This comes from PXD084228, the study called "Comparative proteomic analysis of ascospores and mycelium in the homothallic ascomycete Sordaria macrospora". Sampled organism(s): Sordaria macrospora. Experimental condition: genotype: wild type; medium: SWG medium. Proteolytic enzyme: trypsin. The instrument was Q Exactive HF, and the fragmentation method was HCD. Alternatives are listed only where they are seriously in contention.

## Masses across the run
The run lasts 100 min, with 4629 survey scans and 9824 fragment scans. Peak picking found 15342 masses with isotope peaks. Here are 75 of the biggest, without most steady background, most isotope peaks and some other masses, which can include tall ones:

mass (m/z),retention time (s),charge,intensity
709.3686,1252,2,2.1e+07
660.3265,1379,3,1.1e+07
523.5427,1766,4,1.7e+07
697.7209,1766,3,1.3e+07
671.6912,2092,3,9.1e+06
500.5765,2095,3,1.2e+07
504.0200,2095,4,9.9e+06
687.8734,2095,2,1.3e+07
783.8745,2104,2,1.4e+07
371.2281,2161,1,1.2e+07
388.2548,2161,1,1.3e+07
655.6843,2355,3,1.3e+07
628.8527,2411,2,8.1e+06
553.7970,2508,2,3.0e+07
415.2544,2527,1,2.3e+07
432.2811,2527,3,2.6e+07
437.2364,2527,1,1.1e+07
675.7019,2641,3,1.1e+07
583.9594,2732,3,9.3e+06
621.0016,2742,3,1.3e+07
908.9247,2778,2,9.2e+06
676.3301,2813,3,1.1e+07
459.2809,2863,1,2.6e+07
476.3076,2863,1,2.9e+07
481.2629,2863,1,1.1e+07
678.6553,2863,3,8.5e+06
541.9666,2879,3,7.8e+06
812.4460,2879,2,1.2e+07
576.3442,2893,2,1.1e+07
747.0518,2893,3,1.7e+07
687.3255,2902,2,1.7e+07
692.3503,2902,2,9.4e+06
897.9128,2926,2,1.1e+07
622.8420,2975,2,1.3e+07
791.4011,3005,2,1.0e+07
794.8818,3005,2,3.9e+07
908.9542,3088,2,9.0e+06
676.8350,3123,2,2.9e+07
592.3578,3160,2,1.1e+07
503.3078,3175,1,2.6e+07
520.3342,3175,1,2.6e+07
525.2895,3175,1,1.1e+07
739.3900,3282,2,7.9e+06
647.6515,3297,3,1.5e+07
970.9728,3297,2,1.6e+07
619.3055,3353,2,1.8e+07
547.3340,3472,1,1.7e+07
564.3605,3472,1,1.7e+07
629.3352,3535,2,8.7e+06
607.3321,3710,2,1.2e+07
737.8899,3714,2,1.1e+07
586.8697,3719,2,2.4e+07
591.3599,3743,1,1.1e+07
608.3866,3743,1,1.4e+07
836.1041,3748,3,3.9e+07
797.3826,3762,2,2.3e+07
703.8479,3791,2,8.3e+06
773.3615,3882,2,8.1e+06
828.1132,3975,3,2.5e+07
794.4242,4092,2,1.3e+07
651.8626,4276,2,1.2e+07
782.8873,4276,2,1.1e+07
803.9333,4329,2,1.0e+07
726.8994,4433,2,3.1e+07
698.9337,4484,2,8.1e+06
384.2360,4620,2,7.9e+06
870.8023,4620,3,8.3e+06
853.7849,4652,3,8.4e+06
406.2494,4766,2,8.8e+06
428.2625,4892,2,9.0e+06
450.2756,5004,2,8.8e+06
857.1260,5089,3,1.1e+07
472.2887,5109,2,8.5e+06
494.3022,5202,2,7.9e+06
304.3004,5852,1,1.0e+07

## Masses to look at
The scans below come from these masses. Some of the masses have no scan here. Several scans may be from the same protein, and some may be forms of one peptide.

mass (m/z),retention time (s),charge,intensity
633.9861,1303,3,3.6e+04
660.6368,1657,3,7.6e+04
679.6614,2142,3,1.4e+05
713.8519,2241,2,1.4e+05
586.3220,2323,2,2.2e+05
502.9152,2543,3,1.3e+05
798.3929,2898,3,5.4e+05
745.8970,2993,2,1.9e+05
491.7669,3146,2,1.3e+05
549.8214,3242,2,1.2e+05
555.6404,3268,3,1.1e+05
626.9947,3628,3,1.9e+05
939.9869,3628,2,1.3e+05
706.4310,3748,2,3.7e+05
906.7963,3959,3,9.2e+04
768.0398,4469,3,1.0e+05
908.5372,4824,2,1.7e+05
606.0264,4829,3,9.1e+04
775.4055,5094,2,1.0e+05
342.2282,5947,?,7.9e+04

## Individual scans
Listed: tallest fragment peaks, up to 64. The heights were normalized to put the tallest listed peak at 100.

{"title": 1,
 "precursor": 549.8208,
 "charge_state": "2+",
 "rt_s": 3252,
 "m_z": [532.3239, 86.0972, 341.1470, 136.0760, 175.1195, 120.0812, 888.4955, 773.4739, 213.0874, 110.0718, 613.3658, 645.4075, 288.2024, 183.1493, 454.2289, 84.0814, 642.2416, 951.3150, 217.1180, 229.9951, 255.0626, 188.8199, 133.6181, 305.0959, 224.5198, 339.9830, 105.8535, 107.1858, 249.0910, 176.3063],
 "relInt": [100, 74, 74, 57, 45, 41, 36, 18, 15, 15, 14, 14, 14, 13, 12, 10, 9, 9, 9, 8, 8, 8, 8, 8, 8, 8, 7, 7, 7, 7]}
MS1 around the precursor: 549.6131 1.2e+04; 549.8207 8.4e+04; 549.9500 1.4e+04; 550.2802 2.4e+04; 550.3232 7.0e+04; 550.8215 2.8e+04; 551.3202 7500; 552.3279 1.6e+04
Assigned peaks: 175.1195 = y(1), 532.3239 = y(4), 645.4075 = y(5), 773.4739 = y(6), 888.4955 = y(7), 454.2289 = b(4), 183.1493 = a(2), 213.0874 = internal PD, 341.1470 = internal PDQ, 86.0972 = imm. L/I, 120.0812 = imm. F
Putative IDs:
  LPDQIPLFR, 99%

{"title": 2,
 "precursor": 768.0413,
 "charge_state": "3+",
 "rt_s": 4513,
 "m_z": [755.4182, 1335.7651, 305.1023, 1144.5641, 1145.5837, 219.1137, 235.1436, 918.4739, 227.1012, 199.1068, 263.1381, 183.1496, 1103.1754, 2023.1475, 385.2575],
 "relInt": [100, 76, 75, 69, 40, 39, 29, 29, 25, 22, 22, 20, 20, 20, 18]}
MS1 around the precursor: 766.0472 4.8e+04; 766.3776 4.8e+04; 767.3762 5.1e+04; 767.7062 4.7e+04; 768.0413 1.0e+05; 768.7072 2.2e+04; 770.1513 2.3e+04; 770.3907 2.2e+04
Assigned peaks: 385.2575 = y(3), 755.4182 = y(6), 918.4739 = y(7), 1144.5641 = y(9), 263.1381 = b(2), 235.1436 = a(2), 199.1068 = internal PE-CO, 219.1137 = internal AF, 227.1012 = internal PE
Putative IDs:
  YVAFVDPSNYPEYPSWPLR isolated at M+2, 80%
  YVAFVDPSN[+0.9840]YPEYPSWPLR isolated at M+1, 10%
The extra dalton could be deamidation or an isotope peak.

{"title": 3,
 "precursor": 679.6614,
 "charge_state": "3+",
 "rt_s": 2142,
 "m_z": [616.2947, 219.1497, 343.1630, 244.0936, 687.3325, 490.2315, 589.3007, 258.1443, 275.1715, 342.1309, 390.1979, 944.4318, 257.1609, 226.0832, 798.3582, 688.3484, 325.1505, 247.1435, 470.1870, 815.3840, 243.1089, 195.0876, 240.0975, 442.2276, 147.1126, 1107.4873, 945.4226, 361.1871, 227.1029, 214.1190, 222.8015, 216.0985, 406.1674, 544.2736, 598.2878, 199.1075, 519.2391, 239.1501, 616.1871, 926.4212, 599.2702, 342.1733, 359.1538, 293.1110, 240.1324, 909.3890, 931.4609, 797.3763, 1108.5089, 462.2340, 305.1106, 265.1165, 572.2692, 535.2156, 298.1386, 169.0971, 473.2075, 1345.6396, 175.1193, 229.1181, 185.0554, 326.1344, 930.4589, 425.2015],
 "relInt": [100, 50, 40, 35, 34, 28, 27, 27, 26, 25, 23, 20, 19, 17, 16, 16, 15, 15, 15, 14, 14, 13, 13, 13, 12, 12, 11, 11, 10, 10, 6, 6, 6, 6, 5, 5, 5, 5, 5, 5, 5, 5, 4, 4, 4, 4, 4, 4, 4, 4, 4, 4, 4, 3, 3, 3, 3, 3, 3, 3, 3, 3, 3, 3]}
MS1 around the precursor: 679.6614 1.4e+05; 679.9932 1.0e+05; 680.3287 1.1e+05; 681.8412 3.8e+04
Assigned peaks: 147.1126 = y(1), 275.1715 = y(2), 390.1979 = y(3), 519.2391 = y(4), 616.2947 = y(5), 687.3325 = y(6), 815.3840 = y(7), 944.4318 = y(8), 1107.4873 = y(9), 247.1435 = b(2), 361.1871 = b(3), 490.2315 = b(4), 589.3007 = b(5), 930.4589 = b(8), 257.1609 = y(2)-H2O, 258.1443 = y(2)-NH3, 598.2878 = y(5)-H2O, 599.2702 = y(5)-NH3, 797.3763 = y(7)-H2O, 798.3582 = y(7)-NH3, 926.4212 = y(8)-H2O, 473.2075 = b(4)-NH3, 572.2692 = b(5)-NH3, 219.1497 = a(2), 462.2340 = a(4), 169.0971 = internal AP, 199.1075 = internal PE-CO, 214.1190 = internal VN, 216.0985 = internal NE-CO, 226.0832 = internal NE-H2O, 227.1029 = internal PE, 229.1181 = internal EV, 243.1089 = internal NQ, 244.0936 = internal NE, 265.1165 = internal YE-CO, 293.1110 = internal YE, 298.1386 = internal APE, 325.1505 = internal VNE-H2O, 342.1309 = internal PED, 343.1630 = internal VNE, 442.2276 = internal VNEV, 470.1870 = internal PEDQ, 535.2156 = internal NQYE
Putative IDs:
  FVNEVVNQYEQAPEDQK, 99%

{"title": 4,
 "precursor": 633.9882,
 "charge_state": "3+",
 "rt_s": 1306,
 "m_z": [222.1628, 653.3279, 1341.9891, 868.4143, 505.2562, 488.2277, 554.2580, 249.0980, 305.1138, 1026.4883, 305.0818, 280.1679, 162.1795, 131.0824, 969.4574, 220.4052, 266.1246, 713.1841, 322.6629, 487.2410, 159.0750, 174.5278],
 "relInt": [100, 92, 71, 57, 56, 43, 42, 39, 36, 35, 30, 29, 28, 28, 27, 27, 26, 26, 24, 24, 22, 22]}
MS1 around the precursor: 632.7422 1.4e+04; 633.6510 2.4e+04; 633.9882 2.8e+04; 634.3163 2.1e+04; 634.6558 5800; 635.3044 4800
Assigned peaks: 554.2580 = y(4), 653.3279 = y(5), 868.4143 = y(8), 969.4574 = y(9), 1026.4883 = y(10), 266.1246 = b(2), 505.2562 = b(5), 249.0980 = b(2)-NH3, 487.2410 = b(5)-H2O, 488.2277 = b(5)-NH3, 131.0824 = internal SA-CO, 159.0750 = internal SA
Putative IDs:
  QHAPAPISAGTGSAVSYER isolated at M+1, 90%

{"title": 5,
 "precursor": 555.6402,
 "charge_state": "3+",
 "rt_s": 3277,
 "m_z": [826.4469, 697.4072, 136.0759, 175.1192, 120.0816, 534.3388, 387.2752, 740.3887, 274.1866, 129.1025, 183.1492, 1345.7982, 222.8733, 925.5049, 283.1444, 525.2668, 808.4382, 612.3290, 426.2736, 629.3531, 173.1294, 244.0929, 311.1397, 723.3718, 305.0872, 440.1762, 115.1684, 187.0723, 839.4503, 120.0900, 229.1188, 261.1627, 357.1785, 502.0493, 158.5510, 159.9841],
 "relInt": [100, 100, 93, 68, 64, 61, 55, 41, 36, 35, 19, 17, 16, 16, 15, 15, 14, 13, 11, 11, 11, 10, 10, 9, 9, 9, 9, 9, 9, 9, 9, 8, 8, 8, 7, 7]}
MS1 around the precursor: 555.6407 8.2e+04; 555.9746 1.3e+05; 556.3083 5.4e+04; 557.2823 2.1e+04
Assigned peaks: 175.1192 = y(1), 274.1866 = y(2), 387.2752 = y(3), 534.3388 = y(4), 697.4072 = y(5), 826.4469 = y(6), 925.5049 = y(7), 426.2736 = b(4), 612.3290 = b(6), 740.3887 = b(7), 839.4503 = b(8), 808.4382 = y(6)-H2O, 723.3718 = b(7)-NH3, 187.0723 = internal AD, 229.1188 = internal VE, 244.0929 = internal DQ, 283.1444 = internal YF-CO, 311.1397 = internal YF, 357.1785 = internal QVE, 525.2668 = internal PIADQ, 120.0816 = imm. F, 136.0759 = imm. Y
Putative IDs:
  KSPIADQVEYFLVR, 99%

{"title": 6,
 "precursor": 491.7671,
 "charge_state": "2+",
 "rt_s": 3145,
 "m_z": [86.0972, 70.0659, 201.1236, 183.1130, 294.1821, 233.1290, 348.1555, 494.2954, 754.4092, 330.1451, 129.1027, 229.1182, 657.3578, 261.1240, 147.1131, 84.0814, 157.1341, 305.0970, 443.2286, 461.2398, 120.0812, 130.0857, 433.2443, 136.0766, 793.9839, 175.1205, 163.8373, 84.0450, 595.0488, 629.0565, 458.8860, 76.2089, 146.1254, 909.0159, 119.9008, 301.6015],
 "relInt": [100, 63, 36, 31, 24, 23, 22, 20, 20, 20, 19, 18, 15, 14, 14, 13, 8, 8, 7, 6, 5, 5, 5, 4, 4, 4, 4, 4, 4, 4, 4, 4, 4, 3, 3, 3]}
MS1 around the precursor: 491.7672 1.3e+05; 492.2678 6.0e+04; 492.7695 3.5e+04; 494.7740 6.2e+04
Assigned peaks: 147.1131 = y(1), 294.1821 = y(2), 494.2954 = y(4), 657.3578 = y(5), 754.4092 = y(6), 229.1182 = b(2), 129.1027 = y(1)-H2O, 130.0857 = y(1)-NH3, 201.1236 = a(2), 233.1290 = internal PY-CO, 261.1240 = internal PY, 330.1451 = internal PYS-H2O, 348.1555 = internal PYS, 461.2398 = internal PYSI, 70.0659 = imm. P, 84.0814 = imm. K-NH3, 86.0972 = imm. L/I, 120.0812 = imm. F, 136.0766 = imm. Y
Putative IDs:
  LDPYSIFK, 99%

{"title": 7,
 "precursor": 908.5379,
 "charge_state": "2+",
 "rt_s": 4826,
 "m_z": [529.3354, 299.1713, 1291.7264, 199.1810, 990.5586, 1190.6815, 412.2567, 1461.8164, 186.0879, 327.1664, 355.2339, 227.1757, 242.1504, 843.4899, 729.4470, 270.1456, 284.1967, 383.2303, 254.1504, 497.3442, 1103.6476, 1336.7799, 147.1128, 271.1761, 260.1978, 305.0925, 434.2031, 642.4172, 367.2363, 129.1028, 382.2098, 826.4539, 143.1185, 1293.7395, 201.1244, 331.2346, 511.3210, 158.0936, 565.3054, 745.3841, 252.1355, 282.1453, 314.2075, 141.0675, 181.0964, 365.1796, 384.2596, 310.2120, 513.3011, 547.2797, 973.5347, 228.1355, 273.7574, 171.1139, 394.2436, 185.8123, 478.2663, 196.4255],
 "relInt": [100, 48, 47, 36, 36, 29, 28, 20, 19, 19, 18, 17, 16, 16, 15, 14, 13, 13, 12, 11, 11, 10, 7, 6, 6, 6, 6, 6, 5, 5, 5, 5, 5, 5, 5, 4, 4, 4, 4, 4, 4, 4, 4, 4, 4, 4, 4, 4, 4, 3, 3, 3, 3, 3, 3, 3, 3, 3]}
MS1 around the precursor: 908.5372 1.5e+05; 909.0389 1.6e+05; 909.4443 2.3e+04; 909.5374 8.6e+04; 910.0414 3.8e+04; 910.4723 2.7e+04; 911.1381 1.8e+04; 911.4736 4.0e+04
Assigned peaks: 147.1128 = y(1), 260.1978 = y(2), 331.2346 = y(3), 529.3354 = y(5), 642.4172 = y(6), 729.4470 = y(7), 843.4899 = y(8), 990.5586 = y(9), 1103.6476 = y(10), 1190.6815 = y(11), 1291.7264 = y(12), 1461.8164 = y(14), 227.1757 = b(2), 355.2339 = b(3), 412.2567 = b(4), 129.1028 = y(1)-H2O, 314.2075 = y(3)-NH3, 511.3210 = y(5)-H2O, 973.5347 = y(9)-NH3, 394.2436 = b(4)-H2O, 199.1810 = a(2), 384.2596 = a(4), 143.1185 = internal GI-CO, 158.0936 = internal QG-CO, 171.1139 = internal GI, 186.0879 = internal QG, 201.1244 = internal SL, 242.1504 = internal LQ, 252.1355 = internal PTA-H2O, 270.1456 = internal PTA, 299.1713 = internal LQG, 383.2303 = internal LPTA
Putative IDs:
  LLQGITSLFNSLPTALK, 99%

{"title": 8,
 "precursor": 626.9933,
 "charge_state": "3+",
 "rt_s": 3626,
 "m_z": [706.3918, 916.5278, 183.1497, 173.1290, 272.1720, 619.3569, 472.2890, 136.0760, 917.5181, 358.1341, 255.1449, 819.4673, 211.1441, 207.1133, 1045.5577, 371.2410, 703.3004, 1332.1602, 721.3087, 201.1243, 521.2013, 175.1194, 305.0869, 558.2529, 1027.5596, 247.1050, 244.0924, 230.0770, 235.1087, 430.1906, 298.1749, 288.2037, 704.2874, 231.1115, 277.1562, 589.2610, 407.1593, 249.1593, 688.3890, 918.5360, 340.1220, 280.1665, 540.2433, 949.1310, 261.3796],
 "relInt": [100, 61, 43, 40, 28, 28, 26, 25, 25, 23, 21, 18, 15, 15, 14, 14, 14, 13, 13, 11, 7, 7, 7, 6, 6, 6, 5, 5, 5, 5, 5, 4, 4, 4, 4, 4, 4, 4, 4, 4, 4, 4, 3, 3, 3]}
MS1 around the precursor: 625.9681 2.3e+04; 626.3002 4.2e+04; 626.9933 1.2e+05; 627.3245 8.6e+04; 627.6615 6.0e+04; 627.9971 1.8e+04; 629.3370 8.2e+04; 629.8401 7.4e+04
Assigned peaks: 175.1194 = y(1), 272.1720 = y(2), 371.2410 = y(3), 472.2890 = y(4), 619.3569 = y(5), 706.3918 = y(6), 819.4673 = y(7), 916.5278 = y(8), 201.1243 = b(2), 430.1906 = b(4), 558.2529 = b(5), 255.1449 = y(2)-NH3, 1027.5596 = y(9)-H2O, 540.2433 = b(5)-H2O, 703.3004 = b(6)-H2O, 704.2874 = b(6)-NH3, 173.1290 = a(2), 183.1497 = internal PI-CO, 207.1133 = internal SF-CO, 211.1441 = internal PI, 230.0770 = internal ND, 235.1087 = internal SF, 244.0924 = internal DQ, 249.1593 = internal YI-CO, 277.1562 = internal YI, 280.1665 = internal PIS-H2O, 298.1749 = internal PIS, 358.1341 = internal NDQ, 407.1593 = internal DQY, 521.2013 = internal NDQY, 136.0760 = imm. Y
Putative IDs:
  TVNDQYIEPISFTVPR, 99%

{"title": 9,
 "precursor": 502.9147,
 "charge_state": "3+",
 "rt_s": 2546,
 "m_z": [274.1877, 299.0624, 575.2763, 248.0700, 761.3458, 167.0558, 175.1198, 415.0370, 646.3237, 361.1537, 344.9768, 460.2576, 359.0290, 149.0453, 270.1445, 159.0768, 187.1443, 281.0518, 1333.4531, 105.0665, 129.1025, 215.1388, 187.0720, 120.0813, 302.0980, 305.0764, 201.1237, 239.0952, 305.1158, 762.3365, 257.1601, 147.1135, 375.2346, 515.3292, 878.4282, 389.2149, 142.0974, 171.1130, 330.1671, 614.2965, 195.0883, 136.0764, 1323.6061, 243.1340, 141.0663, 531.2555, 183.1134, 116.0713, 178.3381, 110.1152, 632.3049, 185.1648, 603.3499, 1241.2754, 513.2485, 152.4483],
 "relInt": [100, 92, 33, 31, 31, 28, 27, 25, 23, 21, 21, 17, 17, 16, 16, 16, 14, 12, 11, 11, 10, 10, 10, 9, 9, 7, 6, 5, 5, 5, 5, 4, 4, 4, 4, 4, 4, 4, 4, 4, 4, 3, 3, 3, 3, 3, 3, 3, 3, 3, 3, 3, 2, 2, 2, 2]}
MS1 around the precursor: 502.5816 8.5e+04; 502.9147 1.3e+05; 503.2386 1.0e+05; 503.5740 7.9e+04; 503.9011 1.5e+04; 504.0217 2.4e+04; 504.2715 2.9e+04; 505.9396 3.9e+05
Assigned peaks: 175.1198 = y(1), 274.1877 = y(2), 389.2149 = y(3), 460.2576 = y(4), 575.2763 = y(5), 646.3237 = y(6), 761.3458 = y(7), 248.0700 = b(2), 361.1537 = b(3), 531.2555 = b(5), 632.3049 = b(6), 257.1601 = y(2)-NH3, 513.2485 = b(5)-H2O, 614.2965 = b(6)-H2O, 159.0768 = internal DA-CO, 171.1130 = internal VA, 187.0720 = internal DA, 187.1443 = internal TL-CO, 215.1388 = internal TL, 302.0980 = internal DAD, 330.1671 = internal TLD
Putative IDs:
  SC[+57.0215]IVATLDADADVR isolated at M+1, 99%

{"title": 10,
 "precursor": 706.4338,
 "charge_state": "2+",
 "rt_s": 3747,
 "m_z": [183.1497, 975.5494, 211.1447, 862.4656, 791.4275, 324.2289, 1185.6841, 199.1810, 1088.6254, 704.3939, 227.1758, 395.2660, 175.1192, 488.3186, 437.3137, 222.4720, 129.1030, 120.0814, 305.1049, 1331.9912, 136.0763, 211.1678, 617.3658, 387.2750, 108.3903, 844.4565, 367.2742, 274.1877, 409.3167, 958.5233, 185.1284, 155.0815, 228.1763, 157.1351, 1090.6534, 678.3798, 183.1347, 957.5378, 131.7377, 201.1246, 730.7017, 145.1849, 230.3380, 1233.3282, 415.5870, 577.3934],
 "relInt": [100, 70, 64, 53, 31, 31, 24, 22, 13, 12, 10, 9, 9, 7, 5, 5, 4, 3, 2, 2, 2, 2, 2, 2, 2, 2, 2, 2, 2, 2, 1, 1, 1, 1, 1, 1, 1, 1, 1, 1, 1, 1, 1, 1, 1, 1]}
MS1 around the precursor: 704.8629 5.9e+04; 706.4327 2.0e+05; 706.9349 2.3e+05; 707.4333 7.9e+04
Assigned peaks: 175.1192 = y(1), 274.1877 = y(2), 387.2750 = y(3), 488.3186 = y(4), 617.3658 = y(5), 704.3939 = y(6), 791.4275 = y(7), 862.4656 = y(8), 975.5494 = y(9), 1088.6254 = y(10), 1185.6841 = y(11), 227.1758 = b(2), 324.2289 = b(3), 437.3137 = b(4), 844.4565 = y(8)-H2O, 957.5378 = y(9)-H2O, 958.5233 = y(9)-NH3, 199.1810 = a(2), 409.3167 = a(4), 157.1351 = internal LA-CO, 183.1497 = internal LP-CO, 185.1284 = internal LA, 211.1447 = internal LP, 395.2660 = internal PILA
Putative IDs:
  LLPILASSETLVR, 99%

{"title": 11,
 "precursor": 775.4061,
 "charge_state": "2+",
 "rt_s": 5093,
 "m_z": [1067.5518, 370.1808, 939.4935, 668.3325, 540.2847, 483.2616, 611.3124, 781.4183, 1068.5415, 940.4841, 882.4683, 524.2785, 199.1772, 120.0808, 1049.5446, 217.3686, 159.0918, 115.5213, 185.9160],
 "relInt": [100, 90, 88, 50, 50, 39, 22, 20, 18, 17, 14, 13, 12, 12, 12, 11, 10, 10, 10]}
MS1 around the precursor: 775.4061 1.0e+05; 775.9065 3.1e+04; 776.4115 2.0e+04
Assigned peaks: 524.2785 = y(4), 781.4183 = y(7), 1067.5518 = y(11), 370.1808 = b(3), 483.2616 = b(4), 540.2847 = b(5), 611.3124 = b(6), 668.3325 = b(7), 882.4683 = b(9), 939.4935 = b(10), 1049.5446 = y(11)-H2O
Putative IDs:
  C[+39.9949]LLLGAGTLGSYVSR, 70%
  something unlisted, 30%

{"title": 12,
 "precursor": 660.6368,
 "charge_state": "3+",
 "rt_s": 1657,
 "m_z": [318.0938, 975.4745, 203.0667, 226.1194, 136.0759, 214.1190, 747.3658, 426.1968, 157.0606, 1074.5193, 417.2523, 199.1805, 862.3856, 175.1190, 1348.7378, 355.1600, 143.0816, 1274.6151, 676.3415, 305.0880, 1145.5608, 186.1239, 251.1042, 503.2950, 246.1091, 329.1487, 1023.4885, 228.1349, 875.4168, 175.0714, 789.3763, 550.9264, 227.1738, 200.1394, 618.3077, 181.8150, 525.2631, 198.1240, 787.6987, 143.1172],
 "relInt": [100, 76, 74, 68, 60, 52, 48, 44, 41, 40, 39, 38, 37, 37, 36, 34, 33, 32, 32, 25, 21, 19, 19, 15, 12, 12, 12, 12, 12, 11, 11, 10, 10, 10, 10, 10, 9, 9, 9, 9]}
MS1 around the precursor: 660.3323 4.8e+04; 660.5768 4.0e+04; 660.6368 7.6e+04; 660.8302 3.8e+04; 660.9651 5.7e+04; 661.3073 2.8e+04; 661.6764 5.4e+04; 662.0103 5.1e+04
Assigned peaks: 175.1190 = y(1), 503.2950 = y(4), 747.3658 = y(6), 862.3856 = y(7), 975.4745 = y(8), 1274.6151 = y(11), 203.0667 = b(2), 318.0938 = b(3), 175.0714 = a(2), 198.1240 = internal PQ-CO, 200.1394 = internal AK, 226.1194 = internal PQ, 355.1600 = internal PQE, 426.1968 = internal PQEA, 525.2631 = internal PQEAV, 136.0759 = imm. Y
Putative IDs:
  SDDYPQEAVLDEDAKER, 99%

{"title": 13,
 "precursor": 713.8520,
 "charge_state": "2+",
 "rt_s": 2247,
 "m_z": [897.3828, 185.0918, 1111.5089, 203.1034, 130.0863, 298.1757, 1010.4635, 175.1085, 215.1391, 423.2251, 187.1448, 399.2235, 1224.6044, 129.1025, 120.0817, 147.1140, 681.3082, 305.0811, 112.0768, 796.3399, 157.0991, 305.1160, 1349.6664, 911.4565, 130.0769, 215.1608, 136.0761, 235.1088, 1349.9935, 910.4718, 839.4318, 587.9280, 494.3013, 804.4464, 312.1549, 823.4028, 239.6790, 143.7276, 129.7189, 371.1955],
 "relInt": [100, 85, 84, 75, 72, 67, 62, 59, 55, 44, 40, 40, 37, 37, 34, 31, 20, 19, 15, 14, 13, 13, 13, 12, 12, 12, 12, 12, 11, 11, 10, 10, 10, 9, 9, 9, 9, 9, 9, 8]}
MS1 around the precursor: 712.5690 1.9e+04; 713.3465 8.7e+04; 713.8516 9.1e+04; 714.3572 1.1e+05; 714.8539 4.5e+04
Assigned peaks: 147.1140 = y(1), 423.2251 = y(3), 681.3082 = y(5), 796.3399 = y(6), 897.3828 = y(7), 1010.4635 = y(8), 1111.5089 = y(9), 1224.6044 = y(10), 203.1034 = b(2), 129.1025 = y(1)-H2O, 130.0863 = y(1)-NH3, 185.0918 = b(2)-H2O, 298.1757 = b(3)-H2O, 399.2235 = b(4)-H2O, 175.1085 = a(2), 187.1448 = internal TL-CO, 215.1391 = internal TL, 120.0817 = imm. F
Putative IDs:
  TTLTITDEEFEK, 99%

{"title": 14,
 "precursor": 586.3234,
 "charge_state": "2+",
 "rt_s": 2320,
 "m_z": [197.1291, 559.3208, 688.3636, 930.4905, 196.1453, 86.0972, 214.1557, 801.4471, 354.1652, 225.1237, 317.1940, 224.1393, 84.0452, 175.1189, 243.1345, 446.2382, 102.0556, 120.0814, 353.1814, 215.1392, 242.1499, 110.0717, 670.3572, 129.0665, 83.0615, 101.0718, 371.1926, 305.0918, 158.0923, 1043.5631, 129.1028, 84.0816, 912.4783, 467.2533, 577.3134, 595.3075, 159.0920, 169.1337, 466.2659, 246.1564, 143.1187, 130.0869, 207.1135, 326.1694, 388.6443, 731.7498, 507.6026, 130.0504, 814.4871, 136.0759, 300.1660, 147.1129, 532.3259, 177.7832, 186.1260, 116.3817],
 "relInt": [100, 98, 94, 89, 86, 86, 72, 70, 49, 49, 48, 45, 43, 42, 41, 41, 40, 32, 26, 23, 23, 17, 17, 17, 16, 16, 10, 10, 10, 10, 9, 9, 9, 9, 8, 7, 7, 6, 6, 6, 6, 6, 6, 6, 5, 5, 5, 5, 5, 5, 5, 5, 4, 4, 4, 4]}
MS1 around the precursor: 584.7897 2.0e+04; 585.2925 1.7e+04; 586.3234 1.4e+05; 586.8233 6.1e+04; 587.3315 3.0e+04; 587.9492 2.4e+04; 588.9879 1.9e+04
Assigned peaks: 175.1189 = y(1), 246.1564 = y(2), 317.1940 = y(3), 446.2382 = y(4), 559.3208 = y(5), 688.3636 = y(6), 801.4471 = y(7), 930.4905 = y(8), 242.1499 = b(2), 371.1926 = b(3), 158.0923 = y(1)-NH3, 300.1660 = y(3)-NH3, 670.3572 = y(6)-H2O, 912.4783 = y(8)-H2O, 224.1393 = b(2)-H2O, 225.1237 = b(2)-NH3, 353.1814 = b(3)-H2O, 354.1652 = b(3)-NH3, 466.2659 = b(4)-H2O, 467.2533 = b(4)-NH3, 595.3075 = b(5)-H2O, 101.0718 = a(1), 214.1557 = a(2), 577.3134 = precursor-H2O^2+, 215.1392 = internal LE-CO, 243.1345 = internal LE, 84.0452 = imm. E-H2O, 86.0972 = imm. L/I, 102.0556 = imm. E
Putative IDs:
  QLELELEAAR, 99%

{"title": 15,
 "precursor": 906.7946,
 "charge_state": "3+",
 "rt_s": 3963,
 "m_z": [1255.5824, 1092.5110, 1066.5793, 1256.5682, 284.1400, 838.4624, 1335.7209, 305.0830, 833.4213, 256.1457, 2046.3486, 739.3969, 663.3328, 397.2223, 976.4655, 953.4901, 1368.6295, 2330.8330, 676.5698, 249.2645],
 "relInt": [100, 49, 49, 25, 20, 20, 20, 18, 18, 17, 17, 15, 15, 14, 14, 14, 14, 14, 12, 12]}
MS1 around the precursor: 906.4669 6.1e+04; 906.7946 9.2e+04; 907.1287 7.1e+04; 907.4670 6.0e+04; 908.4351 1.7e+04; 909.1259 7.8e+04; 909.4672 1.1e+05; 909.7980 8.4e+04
Assigned peaks: 663.3328 = y(6), 833.4213 = y(8), 1092.5110 = y(11), 1255.5824 = y(12), 739.3969 = b(7), 838.4624 = b(8), 1066.5793 = b(10), 256.1457 = internal PW-CO, 284.1400 = internal PW, 397.2223 = internal PWI
Putative IDs:
  LPEGTQIVIDPWIYGSDGIKDESGK isolated at M+1, 90%

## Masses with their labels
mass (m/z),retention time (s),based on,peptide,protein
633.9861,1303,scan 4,QHAPAPISAGTGSAVSYER isolated at M+1,Ubiquitin-like modifier-activating enzyme ATG7 (A0A8S8ZXM5)
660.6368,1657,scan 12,SDDYPQEAVLDEDAKER,Importin N-terminal domain-containing protein (A0A8S8ZIZ8)
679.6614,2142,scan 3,FVNEVVNQYEQAPEDQK,Importin N-terminal domain-containing protein (A0A8S8ZIZ8)
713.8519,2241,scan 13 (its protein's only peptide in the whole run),TTLTITDEEFEK,Vacuolar protein sorting-associated protein 9a (A0A8S9A3A3) (rests on one peptide)
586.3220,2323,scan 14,QLELELEAAR,Coronin (A0A8S8ZN49)
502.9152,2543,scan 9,SC[+57.0215]IVATLDADADVR isolated at M+1,Importin N-terminal domain-containing protein (A0A8S8ZIZ8)
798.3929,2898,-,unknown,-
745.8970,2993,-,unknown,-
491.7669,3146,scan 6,LDPYSIFK,Importin N-terminal domain-containing protein (A0A8S8ZIZ8)
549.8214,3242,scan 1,LPDQIPLFR,Coronin (A0A8S8ZN49)
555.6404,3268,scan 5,KSPIADQVEYFLVR,Importin N-terminal domain-containing protein (A0A8S8ZIZ8)
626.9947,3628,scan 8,TVNDQYIEPISFTVPR,Coronin (A0A8S8ZN49)
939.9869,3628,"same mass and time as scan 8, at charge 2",TVNDQYIEPISFTVPR,Coronin (A0A8S8ZN49)
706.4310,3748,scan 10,LLPILASSETLVR,Importin N-terminal domain-containing protein (A0A8S8ZIZ8)
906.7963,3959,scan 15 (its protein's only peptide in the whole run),LPEGTQIVIDPWIYGSDGIKDESGK isolated at M+1,Amine oxidase (A0A8S8ZVK4) (rests on one peptide)
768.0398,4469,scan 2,YVAFVDPSNYPEYPSWPLR isolated at M+2 (uncertain),Ubiquitin-like modifier-activating enzyme ATG7 (A0A8S8ZXM5)
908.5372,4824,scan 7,LLQGITSLFNSLPTALK,Importin N-terminal domain-containing protein (A0A8S8ZIZ8)
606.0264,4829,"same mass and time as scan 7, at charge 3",LLQGITSLFNSLPTALK,Importin N-terminal domain-containing protein (A0A8S8ZIZ8)
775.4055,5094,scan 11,C[+39.9949]LLLGAGTLGSYVSR (uncertain),"Ubiquitin-like modifier-activating enzyme ATG7 (A0A8S8ZXM5), if the peptide is right"
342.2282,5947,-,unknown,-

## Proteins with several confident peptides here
- Scans 1, 8 and 14: 3 peptides of Coronin (SMACR_02227, A0A8S8ZN49). These scans cover residues 70-78, 341-356 and 604-613 of its 614 residues.
- Scans 2 and 4: 2 peptides of Ubiquitin-like modifier-activating enzyme ATG7 (SMACR_06539, A0A8S8ZXM5). These scans cover residues 235-253 and 576-594 of its 696 residues. Scan 11 may belong here too.
- Scans 3, 5, 6, 7, 9, 10 and 12: 7 peptides of Importin N-terminal domain-containing protein (SMACR_05388, A0A8S8ZIZ8). These scans cover residues 8-21, 72-88, 93-105, 420-436, 459-472, 882-898 and 986-993 of its 1047 residues.